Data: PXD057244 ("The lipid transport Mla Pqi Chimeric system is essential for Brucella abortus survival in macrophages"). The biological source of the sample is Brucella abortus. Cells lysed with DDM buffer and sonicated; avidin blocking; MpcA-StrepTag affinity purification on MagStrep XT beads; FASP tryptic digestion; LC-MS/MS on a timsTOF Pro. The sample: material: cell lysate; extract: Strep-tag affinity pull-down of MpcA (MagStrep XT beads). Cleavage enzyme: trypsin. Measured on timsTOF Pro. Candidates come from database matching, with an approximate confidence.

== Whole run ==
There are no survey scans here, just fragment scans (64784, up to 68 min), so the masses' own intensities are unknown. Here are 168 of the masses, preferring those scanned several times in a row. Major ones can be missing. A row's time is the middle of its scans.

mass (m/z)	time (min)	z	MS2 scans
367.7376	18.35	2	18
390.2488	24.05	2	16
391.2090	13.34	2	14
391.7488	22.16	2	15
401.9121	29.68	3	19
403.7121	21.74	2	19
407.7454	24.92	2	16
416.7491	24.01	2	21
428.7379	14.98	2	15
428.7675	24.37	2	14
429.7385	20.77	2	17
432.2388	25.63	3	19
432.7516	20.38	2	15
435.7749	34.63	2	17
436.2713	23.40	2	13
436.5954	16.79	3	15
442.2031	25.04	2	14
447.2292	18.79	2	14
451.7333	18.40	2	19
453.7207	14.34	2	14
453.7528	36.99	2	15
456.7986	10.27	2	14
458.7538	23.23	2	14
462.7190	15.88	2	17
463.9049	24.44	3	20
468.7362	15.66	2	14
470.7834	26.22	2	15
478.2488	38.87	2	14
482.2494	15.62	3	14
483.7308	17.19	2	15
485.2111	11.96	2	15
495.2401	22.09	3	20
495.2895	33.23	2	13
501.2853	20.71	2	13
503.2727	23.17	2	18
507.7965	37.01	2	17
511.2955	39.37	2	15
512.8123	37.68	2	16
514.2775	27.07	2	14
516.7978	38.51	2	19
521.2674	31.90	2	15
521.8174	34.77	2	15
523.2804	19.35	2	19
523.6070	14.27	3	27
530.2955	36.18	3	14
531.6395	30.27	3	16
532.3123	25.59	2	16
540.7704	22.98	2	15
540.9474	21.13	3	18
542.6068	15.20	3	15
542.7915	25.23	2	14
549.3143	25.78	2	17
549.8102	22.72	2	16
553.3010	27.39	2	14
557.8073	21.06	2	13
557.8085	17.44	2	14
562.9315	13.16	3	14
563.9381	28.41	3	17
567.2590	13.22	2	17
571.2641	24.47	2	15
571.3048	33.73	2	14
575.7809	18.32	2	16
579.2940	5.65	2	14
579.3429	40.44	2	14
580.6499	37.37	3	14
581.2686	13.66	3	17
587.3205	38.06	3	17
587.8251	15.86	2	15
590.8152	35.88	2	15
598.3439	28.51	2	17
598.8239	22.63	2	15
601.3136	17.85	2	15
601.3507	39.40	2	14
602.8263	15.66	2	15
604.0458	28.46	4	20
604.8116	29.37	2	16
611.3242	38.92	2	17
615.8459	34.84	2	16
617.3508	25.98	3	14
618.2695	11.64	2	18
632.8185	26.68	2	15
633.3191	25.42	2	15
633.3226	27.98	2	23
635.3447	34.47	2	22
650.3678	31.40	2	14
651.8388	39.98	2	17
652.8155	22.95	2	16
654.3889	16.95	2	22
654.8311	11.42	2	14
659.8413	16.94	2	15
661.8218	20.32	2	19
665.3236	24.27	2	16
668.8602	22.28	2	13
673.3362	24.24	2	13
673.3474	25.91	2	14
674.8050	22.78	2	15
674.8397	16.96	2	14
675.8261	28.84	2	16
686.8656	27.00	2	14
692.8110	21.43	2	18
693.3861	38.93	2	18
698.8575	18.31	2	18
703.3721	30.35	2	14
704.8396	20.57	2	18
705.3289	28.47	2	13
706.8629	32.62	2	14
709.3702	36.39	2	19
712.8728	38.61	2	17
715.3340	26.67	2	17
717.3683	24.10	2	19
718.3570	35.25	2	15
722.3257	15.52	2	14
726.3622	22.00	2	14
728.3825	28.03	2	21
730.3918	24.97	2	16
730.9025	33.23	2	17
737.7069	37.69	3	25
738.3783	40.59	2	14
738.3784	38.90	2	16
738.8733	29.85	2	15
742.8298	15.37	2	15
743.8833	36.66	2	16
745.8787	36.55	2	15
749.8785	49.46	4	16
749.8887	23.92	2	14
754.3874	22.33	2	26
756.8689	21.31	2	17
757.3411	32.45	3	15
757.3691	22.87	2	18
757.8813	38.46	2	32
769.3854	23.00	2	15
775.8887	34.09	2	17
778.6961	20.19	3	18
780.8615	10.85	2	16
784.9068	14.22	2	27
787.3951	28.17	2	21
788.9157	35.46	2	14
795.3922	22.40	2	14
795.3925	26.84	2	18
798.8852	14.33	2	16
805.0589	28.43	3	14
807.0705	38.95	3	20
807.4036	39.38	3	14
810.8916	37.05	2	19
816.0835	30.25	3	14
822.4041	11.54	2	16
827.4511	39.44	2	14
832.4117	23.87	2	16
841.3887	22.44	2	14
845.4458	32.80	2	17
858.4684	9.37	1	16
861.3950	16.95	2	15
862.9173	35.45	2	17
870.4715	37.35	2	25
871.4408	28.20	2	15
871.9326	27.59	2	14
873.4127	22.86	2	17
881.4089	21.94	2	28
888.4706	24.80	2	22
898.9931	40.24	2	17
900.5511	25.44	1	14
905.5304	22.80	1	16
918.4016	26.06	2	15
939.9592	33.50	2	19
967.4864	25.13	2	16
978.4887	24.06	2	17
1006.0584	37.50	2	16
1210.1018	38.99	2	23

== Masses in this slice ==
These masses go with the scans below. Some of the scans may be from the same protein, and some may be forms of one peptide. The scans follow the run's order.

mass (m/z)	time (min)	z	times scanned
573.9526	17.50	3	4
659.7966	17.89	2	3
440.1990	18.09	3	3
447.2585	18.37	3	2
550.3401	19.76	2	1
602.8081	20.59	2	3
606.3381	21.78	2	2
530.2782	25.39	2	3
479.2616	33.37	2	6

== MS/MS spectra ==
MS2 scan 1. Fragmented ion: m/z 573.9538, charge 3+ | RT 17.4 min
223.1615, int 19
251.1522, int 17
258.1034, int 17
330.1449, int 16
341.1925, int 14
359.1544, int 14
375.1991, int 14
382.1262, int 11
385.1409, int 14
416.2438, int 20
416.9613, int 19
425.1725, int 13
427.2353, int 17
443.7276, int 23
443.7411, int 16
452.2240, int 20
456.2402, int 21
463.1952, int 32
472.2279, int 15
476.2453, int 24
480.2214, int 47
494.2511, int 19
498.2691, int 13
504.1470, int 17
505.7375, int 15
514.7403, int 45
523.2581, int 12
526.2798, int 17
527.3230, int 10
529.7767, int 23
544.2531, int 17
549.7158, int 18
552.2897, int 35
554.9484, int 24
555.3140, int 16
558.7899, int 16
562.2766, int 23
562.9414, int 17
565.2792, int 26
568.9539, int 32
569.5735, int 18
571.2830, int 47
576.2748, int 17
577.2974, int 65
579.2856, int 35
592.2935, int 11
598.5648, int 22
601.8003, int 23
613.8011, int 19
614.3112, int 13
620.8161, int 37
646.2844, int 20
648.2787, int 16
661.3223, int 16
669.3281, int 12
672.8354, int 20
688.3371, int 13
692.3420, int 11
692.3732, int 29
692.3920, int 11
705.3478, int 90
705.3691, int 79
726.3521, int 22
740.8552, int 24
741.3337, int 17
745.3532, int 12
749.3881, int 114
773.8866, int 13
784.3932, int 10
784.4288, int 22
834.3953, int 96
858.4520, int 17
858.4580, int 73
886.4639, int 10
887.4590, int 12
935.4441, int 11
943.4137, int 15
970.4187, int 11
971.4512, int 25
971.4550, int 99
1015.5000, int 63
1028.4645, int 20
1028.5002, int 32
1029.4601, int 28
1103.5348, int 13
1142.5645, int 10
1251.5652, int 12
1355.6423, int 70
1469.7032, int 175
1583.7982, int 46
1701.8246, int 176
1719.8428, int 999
Peak labels:
* 251.15 = b2
* 359.15 = EQT internal
* 375.20 = y3
* 443.73 = b8 2+
* 452.22 = a4
* 463.20 = b4-NH3
* 476.25 = y4
* 480.22 = b4
* 505.74 = y9-H2O 2+
* 514.74 = y9 2+
* 562.28 = y10-H2O 2+
* 571.28 = y10 2+
* 577.30 = y5
* 579.29 = b5
* 613.80 = b11-H2O 2+
* 620.82 = y11 2+
* 669.33 = y12-H2O 2+
* 688.34 = y6-NH3
* 692.37 = b6
* 705.35 = y6
* 726.35 = y13-H2O 2+
* 749.39 = b7
* 834.40 = y7
* 858.46 = a8
* 886.46 = b8
* 971.46 = y8
* 1015.50 = b9
* 1028.46 = y9
* 1355.64 = y12
* 1469.70 = y13
* 1719.84 = precursor
Likeliest peptide: HLNDVLGHEQTTAER
Probability correct: 99%

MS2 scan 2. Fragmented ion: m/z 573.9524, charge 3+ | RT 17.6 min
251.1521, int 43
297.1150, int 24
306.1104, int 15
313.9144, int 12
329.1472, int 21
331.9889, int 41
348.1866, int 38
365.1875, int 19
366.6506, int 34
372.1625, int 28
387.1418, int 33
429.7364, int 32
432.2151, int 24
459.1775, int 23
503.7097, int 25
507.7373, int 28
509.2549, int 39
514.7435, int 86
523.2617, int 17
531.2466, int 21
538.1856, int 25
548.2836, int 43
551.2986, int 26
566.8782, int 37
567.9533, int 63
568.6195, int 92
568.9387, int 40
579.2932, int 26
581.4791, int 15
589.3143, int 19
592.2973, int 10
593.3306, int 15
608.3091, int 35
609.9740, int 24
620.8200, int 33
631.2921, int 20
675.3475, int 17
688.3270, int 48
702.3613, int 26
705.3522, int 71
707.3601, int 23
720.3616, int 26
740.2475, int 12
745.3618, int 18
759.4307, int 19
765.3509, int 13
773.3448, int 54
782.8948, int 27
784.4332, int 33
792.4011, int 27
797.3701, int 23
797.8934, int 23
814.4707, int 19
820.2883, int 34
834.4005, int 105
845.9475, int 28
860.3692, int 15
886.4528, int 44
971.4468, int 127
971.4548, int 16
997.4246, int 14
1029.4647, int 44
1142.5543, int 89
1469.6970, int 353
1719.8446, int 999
Same precursor as scan 1 and at about the same time. The peaks in common include that scan's b5, b8, y6, y7, y8, y9 2+, y11 2+ and y13.
Peak labels:
* 251.15 = b2
* 329.15 = NDV internal
* 365.19 = b3
* 514.74 = y9 2+
* 551.30 = a5
* 567.95 = precursor-H2O 3+
* 579.29 = b5
* 620.82 = y11 2+
* 675.35 = b6-NH3
* 688.33 = y6-NH3
* 705.35 = y6
* 782.89 = y14-H2O 2+
* 834.40 = y7
* 886.45 = b8
* 971.45 = y8
* 1469.70 = y13
* 1719.84 = precursor
Likeliest peptide: HLNDVLGHEQTTAER
Probability correct: 99%

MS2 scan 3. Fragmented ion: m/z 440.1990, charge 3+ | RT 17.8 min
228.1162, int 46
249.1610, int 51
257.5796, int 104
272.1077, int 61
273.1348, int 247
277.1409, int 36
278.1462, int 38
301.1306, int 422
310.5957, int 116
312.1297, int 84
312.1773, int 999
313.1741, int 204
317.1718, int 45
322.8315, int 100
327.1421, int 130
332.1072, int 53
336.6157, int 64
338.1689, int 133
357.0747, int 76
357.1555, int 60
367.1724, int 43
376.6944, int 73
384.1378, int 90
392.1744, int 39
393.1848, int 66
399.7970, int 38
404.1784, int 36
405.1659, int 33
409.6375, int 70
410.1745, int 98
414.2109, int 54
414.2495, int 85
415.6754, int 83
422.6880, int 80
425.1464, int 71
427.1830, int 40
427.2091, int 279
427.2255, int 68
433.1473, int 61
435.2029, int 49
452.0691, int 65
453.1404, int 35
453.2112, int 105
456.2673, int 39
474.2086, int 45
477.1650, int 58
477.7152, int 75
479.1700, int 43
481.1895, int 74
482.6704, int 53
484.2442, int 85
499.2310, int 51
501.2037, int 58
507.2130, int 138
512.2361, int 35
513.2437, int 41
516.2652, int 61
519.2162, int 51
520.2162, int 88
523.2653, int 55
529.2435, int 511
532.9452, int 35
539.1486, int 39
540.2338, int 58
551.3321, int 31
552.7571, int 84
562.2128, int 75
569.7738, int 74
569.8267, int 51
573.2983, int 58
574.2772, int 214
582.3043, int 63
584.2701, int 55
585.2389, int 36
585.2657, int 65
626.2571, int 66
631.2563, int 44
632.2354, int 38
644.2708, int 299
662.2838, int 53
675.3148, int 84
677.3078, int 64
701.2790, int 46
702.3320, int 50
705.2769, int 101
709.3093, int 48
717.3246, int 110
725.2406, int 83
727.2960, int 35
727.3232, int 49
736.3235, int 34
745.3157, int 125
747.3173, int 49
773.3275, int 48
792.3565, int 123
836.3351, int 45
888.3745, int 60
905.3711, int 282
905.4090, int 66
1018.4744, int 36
Peak labels:
* 273.13 = a2
* 301.13 = b2
* 312.18 = y2
* 338.17 = y5 2+
* 410.17 = y3-NH3
* 414.21 = b3
* 427.21 = y3
* 507.21 = YIDD internal
* 529.24 = b4
* 574.28 = y4
* 626.26 = b5-H2O
* 644.27 = b5
* 675.31 = y5
* 717.32 = a6
* 727.30 = b6-H2O
* 745.32 = b6
* 773.33 = y6-NH3
* 905.37 = y7
* 1018.47 = y8
Likeliest peptide: HYIDDTFDHR
Probability correct: 99%

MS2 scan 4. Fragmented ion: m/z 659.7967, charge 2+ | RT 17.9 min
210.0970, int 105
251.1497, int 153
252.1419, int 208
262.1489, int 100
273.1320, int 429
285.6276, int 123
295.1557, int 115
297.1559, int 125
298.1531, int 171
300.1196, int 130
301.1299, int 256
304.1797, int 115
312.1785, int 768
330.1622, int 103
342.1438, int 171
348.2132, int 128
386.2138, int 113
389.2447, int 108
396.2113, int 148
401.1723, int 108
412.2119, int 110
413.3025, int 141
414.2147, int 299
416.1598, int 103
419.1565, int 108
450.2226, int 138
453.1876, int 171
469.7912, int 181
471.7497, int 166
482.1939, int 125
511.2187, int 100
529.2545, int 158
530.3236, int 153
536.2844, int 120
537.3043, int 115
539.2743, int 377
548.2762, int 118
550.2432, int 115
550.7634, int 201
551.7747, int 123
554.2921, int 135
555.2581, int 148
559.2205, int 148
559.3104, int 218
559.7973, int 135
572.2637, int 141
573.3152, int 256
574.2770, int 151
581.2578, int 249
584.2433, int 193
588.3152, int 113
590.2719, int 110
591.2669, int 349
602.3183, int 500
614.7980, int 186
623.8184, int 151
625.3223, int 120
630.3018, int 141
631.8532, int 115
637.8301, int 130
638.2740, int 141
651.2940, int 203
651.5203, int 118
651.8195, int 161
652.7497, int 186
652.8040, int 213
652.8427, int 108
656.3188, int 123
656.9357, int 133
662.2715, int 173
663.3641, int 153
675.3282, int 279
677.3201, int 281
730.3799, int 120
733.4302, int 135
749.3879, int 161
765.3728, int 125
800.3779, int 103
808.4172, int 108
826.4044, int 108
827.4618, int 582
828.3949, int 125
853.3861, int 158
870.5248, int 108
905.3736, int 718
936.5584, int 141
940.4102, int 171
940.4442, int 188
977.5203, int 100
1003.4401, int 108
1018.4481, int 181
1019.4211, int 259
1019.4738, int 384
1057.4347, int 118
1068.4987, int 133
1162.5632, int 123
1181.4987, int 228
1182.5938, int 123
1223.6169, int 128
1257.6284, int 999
The same neutral mass as scan 3, in a different charge state and at about the same time. Recurring here: that scan's b2, b3, y2, y4, y5 and y7.
Peak labels:
* 273.13 = a2
* 295.16 = y2-NH3
* 301.13 = b2
* 312.18 = y2
* 386.21 = a3
* 414.21 = b3
* 453.19 = y7 2+
* 574.28 = y4
* 591.27 = y9 2+
* 675.33 = y5
* 905.37 = y7
* 1018.45 = y8
* 1181.50 = y9
Likeliest peptide: HYIDDTFDHR
Probability correct: 99%

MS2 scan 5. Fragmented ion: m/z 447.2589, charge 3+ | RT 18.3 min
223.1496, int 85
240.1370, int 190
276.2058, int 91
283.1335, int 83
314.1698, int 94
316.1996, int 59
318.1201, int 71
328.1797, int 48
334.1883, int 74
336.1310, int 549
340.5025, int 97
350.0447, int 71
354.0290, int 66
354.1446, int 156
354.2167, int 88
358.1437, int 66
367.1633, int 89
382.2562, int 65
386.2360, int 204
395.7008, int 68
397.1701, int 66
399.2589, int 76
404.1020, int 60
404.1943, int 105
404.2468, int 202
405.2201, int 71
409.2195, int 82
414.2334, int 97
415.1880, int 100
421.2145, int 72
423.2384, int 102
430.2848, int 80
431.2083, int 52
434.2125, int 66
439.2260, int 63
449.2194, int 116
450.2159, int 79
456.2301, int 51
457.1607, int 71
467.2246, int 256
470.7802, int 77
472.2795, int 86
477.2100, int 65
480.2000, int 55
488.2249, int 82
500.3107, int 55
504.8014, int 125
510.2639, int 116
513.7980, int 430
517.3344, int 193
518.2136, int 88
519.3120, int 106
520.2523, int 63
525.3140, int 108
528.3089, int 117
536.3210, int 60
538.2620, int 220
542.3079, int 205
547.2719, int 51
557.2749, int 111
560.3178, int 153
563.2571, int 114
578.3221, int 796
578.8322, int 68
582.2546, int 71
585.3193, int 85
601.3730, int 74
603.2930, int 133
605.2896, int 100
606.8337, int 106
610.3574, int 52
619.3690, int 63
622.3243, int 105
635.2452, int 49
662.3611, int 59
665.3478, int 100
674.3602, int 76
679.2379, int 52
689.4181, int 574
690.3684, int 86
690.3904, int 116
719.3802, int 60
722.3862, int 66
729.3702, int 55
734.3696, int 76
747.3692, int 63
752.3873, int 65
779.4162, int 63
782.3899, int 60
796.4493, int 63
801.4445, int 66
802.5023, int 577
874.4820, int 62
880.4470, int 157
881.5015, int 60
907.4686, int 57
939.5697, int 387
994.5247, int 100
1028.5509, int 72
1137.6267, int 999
Peak labels:
* 314.17 = b3
* 386.24 = y3-H2O
* 399.26 = LATL internal
* 404.25 = y3
* 409.22 = SHLA internal
* 467.22 = IESH internal
* 472.28 = TLEK internal
* 500.31 = y4-NH3
* 504.80 = y9-H2O 2+
* 510.26 = a5
* 513.80 = y9 2+
* 517.33 = y4
* 520.25 = b5-H2O
* 538.26 = b5
* 578.32 = y10 2+
* 689.42 = y6
* 722.39 = b7
* 802.50 = y7
* 939.57 = y8
* 1137.63 = y10-H2O
Likeliest peptide: AIESHLATLEKK
Probability correct: 99%

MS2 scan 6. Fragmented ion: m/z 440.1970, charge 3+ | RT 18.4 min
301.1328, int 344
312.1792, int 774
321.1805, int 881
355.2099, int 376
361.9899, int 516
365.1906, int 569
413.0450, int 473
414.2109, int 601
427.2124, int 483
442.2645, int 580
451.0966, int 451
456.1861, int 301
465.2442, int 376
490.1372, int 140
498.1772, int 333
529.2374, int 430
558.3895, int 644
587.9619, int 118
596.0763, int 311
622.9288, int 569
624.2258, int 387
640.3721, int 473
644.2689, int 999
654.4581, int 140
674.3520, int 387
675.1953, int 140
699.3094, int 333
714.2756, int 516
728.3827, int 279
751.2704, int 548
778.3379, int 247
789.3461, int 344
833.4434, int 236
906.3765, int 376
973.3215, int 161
The same precursor as scan 3. Shared peaks include scan 3's b2, b3, b4, b5, y2 and y3.
Peak labels:
* 301.13 = b2
* 312.18 = y2
* 414.21 = b3
* 427.21 = y3
* 529.24 = b4
* 644.27 = b5
Likeliest peptide: HYIDDTFDHR
Probability correct: 99%

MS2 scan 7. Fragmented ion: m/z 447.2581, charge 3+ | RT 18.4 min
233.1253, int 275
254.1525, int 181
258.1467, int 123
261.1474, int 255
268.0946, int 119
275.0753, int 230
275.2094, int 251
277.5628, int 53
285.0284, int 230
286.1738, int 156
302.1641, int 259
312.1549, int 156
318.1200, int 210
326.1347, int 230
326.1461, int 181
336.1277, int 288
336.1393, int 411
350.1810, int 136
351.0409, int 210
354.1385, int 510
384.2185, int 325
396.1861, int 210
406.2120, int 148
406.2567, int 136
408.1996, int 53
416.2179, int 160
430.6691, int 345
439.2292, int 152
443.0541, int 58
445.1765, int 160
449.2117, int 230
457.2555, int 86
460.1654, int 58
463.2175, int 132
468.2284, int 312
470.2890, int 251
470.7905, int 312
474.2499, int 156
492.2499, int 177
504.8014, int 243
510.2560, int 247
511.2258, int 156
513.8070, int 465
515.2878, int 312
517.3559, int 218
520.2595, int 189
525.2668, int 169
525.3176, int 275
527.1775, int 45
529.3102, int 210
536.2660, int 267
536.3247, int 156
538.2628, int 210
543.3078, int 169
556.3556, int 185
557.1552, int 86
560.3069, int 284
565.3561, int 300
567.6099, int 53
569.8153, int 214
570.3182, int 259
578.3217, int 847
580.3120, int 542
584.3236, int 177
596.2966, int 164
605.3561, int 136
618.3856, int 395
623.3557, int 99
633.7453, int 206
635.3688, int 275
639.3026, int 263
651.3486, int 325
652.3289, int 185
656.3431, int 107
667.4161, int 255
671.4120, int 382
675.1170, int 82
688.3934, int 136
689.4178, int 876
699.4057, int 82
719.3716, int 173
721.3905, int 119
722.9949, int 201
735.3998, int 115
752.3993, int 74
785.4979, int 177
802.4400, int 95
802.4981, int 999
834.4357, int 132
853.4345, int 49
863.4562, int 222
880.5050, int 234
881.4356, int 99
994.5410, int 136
The same precursor as scan 5 and at about the same time. The peaks in common include that scan's b5, y6, y7, y9 2+ and y10 2+.
Peak labels:
* 275.21 = y2
* 286.17 = a3
* 470.29 = y8 2+
* 504.80 = y9-H2O 2+
* 513.81 = y9 2+
* 520.26 = b5-H2O
* 538.26 = b5
* 569.82 = y10-NH3 2+
* 570.32 = y10-NH3 2+ iso1
* 578.32 = y10 2+
* 618.39 = y5
* 623.36 = a6
* 651.35 = b6
* 671.41 = y6-H2O
* 689.42 = y6
* 802.50 = y7
Likeliest peptide: AIESHLATLEKK
Probability correct: 99%

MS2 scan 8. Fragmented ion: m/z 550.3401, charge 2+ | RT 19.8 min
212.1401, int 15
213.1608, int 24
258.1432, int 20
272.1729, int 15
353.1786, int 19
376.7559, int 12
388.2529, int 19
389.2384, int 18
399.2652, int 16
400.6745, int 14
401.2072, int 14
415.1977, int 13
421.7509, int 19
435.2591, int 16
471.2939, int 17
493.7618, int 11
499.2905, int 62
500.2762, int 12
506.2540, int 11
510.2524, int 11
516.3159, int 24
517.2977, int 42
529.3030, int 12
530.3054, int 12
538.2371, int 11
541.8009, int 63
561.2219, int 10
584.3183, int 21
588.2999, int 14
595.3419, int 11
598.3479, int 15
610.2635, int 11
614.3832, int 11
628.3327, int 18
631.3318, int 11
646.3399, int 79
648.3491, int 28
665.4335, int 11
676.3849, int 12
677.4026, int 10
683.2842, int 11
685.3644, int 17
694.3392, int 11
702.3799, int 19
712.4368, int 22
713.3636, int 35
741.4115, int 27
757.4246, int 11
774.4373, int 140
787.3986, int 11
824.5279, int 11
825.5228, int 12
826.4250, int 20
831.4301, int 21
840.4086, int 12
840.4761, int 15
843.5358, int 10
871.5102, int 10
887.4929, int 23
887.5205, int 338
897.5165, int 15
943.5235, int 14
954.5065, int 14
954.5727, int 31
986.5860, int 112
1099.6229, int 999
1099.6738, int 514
Peak labels:
* 213.16 = b2
* 258.14 = y2-H2O
* 389.24 = y3
* 435.26 = y7-H2O 2+
* 499.29 = y4-H2O
* 500.28 = y4-NH3
* 517.30 = y4
* 628.33 = y5-H2O
* 646.34 = y5
* 774.44 = y6
* 824.53 = b7
* 887.52 = y7
* 986.59 = y8
* 1099.67 = precursor
Likeliest peptide: LVLKEQIEK
Probability correct: 99%
Probable second peptide in the scan: RLQADELVR (2+), giving y4 516.32, b5 584.32, y6 702.38, y8 943.52

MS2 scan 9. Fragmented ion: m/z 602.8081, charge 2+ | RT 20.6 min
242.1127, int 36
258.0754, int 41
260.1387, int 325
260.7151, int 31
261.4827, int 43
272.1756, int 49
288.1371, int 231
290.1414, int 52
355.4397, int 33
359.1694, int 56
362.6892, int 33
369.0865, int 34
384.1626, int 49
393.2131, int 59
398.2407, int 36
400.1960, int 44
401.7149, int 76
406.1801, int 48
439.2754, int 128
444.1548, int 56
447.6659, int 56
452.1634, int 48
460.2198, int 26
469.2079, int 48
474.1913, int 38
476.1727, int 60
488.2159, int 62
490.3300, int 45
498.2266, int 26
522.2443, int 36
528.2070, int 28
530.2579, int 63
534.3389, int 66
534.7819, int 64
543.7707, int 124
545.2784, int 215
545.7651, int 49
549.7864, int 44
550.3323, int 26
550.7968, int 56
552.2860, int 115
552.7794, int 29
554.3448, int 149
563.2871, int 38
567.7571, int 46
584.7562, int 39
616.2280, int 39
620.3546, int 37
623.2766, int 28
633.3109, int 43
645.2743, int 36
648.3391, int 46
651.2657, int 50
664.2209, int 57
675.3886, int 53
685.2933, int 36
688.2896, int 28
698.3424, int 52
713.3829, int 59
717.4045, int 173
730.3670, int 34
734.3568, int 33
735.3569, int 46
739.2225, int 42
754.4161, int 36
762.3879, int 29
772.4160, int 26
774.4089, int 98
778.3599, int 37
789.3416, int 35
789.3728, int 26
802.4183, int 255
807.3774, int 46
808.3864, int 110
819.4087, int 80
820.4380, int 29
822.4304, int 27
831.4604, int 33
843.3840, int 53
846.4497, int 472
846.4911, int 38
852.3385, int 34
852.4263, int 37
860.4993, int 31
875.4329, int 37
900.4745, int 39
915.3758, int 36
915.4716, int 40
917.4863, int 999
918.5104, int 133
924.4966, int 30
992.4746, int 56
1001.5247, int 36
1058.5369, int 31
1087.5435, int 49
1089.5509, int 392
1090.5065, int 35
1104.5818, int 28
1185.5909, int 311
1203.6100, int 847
Peak labels:
* 260.14 = a2
* 288.14 = b2
* 359.17 = b3
* 398.24 = y4
* 439.28 = RPGK internal
* 460.22 = a4
* 488.22 = b4
* 543.77 = y9-NH3 2+
* 545.28 = b9 2+
* 552.29 = y9 2+
* 554.34 = y5
* 717.40 = y6
* 789.37 = b6-H2O
* 807.38 = b6
* 846.45 = y7
* 917.49 = y8
* 1089.55 = b9
Likeliest peptide: TWAEYRPGKP
Probability correct: 99%

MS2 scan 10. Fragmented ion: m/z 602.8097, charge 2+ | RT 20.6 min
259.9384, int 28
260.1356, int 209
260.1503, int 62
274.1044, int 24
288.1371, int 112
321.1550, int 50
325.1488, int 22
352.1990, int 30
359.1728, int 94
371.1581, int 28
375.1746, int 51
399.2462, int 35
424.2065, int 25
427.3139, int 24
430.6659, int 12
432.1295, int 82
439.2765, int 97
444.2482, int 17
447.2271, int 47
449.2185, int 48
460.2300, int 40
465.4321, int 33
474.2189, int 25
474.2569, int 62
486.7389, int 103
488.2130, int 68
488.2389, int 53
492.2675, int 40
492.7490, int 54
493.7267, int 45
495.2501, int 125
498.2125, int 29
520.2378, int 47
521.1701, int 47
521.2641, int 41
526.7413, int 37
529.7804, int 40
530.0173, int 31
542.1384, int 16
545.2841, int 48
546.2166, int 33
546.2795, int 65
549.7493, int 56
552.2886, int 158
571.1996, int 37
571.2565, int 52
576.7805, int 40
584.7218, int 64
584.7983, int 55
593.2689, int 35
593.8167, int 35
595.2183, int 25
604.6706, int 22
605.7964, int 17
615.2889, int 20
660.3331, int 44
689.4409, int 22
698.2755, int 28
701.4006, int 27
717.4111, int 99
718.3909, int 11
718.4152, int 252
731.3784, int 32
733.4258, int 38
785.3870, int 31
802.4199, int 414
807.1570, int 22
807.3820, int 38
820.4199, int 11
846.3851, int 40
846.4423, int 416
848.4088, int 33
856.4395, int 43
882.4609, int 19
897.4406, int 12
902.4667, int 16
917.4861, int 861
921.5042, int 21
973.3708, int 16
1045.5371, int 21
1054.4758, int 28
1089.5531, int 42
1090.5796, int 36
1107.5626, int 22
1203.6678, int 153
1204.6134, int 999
The same precursor as scan 9 and at about the same time. The peaks in common include scan 9's b4, b6, b9, b9 2+, y6, y7, y8 and y9 2+.
Peak labels:
* 260.14 = a2
* 288.14 = b2
* 359.17 = b3
* 439.28 = RPGK internal
* 449.22 = EYR internal
* 488.21 = b4
* 545.28 = b9 2+
* 552.29 = y9 2+
* 717.41 = y6
* 807.38 = b6
* 846.44 = y7
* 917.49 = y8
* 1089.55 = b9
* 1204.61 = precursor
Likeliest peptide: TWAEYRPGKP
Probability correct: 99%

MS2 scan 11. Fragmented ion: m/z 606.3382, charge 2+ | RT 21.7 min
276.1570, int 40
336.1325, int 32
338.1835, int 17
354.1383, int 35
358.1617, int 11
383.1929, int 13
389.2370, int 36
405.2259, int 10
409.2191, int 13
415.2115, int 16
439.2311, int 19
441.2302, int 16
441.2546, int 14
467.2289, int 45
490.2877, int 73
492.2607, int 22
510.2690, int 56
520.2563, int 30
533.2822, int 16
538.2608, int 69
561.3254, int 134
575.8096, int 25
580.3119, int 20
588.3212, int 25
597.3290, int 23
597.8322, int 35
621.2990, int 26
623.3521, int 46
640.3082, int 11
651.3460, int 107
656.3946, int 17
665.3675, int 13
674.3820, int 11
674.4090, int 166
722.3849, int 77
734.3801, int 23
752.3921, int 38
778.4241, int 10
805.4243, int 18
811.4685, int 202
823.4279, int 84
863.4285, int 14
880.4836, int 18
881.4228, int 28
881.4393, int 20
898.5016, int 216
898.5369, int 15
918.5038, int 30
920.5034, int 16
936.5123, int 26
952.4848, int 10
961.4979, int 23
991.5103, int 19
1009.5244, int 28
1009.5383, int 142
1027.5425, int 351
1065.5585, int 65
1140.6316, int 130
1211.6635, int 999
Against scan 7, this peptide measures about 128.09 Da lighter. The peaks in common include scan 7's b5 and b6. Shifted by that mass: that scan's y5 to 490.29 (y4 here), y6 to 561.33 (y5 here), y7 to 674.41 (y6 here).
Peak labels:
* 276.16 = y2
* 336.13 = ESH-H2O internal
* 338.18 = SHL internal
* 354.14 = ESH internal
* 383.19 = b4-H2O
* 389.24 = y3
* 409.22 = SHLA internal
* 467.23 = IESH internal
* 490.29 = y4
* 510.27 = a5
* 520.26 = b5-H2O
* 533.28 = b10 2+
* 538.26 = b5
* 561.33 = y5
* 597.33 = precursor-H2O 2+
* 597.83 = precursor-H2O 2+ iso1
* 623.35 = a6
* 651.35 = b6
* 656.39 = y6-H2O
* 674.41 = y6
* 722.38 = b7
* 805.42 = b8-H2O
* 811.47 = y7
* 823.43 = b8
* 880.48 = y8-H2O
* 898.50 = y8
* 918.50 = b9-H2O
* 936.51 = b9
* 1009.52 = y9-H2O
* 1027.54 = y9
* 1065.56 = b10
* 1140.63 = y10
* 1211.66 = precursor
Likeliest peptide: AIESHLATLEK
Probability correct: 99%

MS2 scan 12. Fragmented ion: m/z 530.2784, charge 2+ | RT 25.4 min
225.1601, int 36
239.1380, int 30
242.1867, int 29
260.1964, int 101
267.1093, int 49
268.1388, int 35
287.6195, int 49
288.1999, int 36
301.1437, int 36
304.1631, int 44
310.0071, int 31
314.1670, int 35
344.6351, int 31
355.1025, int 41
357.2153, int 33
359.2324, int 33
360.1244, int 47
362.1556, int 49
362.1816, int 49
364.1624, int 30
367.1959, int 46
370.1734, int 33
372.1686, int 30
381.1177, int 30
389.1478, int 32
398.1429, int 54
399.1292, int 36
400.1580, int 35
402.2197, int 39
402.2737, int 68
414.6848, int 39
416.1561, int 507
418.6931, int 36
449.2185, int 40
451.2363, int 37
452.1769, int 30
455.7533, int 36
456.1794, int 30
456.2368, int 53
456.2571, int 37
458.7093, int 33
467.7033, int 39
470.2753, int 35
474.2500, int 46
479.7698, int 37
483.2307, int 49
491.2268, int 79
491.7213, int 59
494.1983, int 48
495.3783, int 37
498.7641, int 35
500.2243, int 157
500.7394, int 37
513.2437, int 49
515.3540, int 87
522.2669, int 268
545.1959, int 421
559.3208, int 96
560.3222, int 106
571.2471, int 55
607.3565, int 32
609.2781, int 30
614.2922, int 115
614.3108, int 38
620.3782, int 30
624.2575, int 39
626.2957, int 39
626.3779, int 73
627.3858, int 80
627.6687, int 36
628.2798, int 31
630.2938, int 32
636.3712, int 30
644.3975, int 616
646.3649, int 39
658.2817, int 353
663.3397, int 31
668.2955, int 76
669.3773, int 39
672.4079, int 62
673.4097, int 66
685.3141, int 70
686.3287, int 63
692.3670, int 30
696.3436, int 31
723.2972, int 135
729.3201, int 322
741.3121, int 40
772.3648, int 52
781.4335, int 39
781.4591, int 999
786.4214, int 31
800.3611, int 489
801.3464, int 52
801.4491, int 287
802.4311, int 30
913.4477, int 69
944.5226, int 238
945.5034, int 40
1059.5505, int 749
Peak labels:
* 242.19 = y2-H2O
* 260.20 = y2
* 267.11 = HE internal
* 398.14 = b3-H2O
* 402.27 = y4
* 416.16 = b3
* 515.35 = y5
* 545.20 = b4
* 626.38 = y6-H2O
* 644.40 = y6
* 658.28 = b5
* 729.32 = b6
* 772.36 = a7
* 781.46 = y7
* 800.36 = b7
* 913.45 = b8
* 944.52 = y8
* 1059.55 = precursor
Likeliest peptide: DYHELAALK
Probability correct: 99%
Probable second peptide in the scan: MQEIAEAIR (2+), giving b3 389.15, y5 559.32, y6 672.41, y7 801.45

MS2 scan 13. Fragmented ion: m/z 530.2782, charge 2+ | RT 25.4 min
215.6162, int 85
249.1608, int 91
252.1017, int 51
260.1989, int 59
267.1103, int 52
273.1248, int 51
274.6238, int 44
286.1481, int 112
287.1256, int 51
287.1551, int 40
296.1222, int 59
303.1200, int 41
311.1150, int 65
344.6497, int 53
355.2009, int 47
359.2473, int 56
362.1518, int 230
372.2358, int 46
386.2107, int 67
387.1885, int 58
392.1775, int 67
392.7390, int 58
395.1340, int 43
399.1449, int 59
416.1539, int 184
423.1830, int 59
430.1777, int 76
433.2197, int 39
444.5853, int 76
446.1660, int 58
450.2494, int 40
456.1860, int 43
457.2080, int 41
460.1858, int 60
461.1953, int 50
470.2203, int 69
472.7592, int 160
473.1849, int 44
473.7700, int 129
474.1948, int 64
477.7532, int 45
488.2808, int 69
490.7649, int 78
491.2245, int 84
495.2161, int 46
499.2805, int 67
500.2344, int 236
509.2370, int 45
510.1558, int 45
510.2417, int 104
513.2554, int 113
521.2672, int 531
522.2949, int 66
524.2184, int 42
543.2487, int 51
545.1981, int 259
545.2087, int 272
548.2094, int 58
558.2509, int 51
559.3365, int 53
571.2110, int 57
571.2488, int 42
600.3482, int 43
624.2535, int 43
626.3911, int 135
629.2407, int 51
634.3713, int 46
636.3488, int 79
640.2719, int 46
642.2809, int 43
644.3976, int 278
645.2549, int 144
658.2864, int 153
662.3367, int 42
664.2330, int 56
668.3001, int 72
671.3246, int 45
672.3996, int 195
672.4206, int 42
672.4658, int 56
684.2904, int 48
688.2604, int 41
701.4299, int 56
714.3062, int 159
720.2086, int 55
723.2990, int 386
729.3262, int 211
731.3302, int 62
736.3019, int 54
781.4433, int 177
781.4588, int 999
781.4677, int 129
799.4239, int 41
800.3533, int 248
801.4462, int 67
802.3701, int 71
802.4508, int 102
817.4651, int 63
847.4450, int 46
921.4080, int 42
The same precursor as scan 12 and at about the same time. The peaks in common include scan 12's b3, b4, b5, b6, b7, y2, y6 and y7.
Peak labels:
* 260.20 = y2
* 416.15 = b3
* 472.76 = y8 2+
* 521.27 = precursor-H2O 2+
* 545.20 = b4
* 626.39 = y6-H2O
* 640.27 = b5-H2O
* 644.40 = y6
* 658.29 = b5
* 729.33 = b6
* 781.46 = y7
* 800.35 = b7
Likeliest peptide: DYHELAALK
Probability correct: 99%

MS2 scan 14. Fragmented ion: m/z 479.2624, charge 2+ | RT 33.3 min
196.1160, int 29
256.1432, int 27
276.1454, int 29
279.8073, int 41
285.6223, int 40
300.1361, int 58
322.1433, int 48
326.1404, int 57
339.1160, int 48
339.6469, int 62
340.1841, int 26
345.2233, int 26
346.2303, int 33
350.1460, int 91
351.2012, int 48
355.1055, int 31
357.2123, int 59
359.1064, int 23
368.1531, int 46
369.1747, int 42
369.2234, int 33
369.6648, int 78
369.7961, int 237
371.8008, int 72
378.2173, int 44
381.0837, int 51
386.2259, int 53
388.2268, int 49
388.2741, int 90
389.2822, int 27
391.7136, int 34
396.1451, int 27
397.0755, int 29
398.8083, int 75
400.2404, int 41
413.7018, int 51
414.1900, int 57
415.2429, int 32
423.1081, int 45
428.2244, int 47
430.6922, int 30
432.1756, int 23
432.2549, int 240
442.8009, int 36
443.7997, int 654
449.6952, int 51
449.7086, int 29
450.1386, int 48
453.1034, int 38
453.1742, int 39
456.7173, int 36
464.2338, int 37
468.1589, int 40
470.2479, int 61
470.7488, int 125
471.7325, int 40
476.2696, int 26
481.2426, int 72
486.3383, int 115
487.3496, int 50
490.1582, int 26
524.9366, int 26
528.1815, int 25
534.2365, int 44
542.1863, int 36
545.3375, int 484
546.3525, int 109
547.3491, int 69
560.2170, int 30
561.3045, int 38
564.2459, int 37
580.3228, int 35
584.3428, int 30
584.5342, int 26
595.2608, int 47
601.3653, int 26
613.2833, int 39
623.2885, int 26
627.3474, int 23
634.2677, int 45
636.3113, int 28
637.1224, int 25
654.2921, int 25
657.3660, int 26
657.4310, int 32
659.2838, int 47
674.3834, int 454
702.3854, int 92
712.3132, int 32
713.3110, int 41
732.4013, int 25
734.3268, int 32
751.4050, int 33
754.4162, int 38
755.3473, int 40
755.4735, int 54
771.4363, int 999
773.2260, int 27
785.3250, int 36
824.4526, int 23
Peak labels:
* 256.14 = a2
* 340.18 = PEI internal
* 345.22 = y3
* 386.23 = y7 2+
* 432.25 = y4
* 470.75 = precursor-NH3 2+
* 545.34 = y5
* 674.38 = y6
* 754.42 = y7-NH3
* 771.44 = y7
Likeliest peptide: WPEISAVR
Probability correct: 99%

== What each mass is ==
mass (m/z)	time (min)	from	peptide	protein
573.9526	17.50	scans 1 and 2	HLNDVLGHEQTTAER	6-carboxy-5,6,7,8-tetrahydropterin synthase (Q57AT1)
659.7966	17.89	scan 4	HYIDDTFDHR	6-carboxy-5,6,7,8-tetrahydropterin synthase (Q57AT1)
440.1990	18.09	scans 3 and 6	HYIDDTFDHR	6-carboxy-5,6,7,8-tetrahydropterin synthase (Q57AT1)
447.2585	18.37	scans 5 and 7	AIESHLATLEKK	DUF465 domain-containing protein (Q57BE0)
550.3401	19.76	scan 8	LVLKEQIEK	DUF465 domain-containing protein (Q57BE0)
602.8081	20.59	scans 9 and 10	TWAEYRPGKP	6-carboxy-5,6,7,8-tetrahydropterin synthase (Q57AT1)
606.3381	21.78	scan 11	AIESHLATLEK	DUF465 domain-containing protein (Q57BE0)
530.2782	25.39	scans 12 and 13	DYHELAALK	6-carboxy-5,6,7,8-tetrahydropterin synthase (Q57AT1)
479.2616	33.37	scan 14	WPEISAVR	6-carboxy-5,6,7,8-tetrahydropterin synthase (Q57AT1)

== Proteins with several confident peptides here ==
- Scans 1, 2, 3, 4, 6, 9, 10, 12, 13 and 14: 5 peptides of 6-carboxy-5,6,7,8-tetrahydropterin synthase (BruAb1_1949, Q57AT1). These scans cover residues 52-85, 98-105 and 112-121 of its 121 residues.
- Scans 5, 7, 8 and 11: 3 peptides of DUF465 domain-containing protein (BruAb1_1726, Q57BE0). These scans cover residues 2-13 and 43-51 of its 59 residues.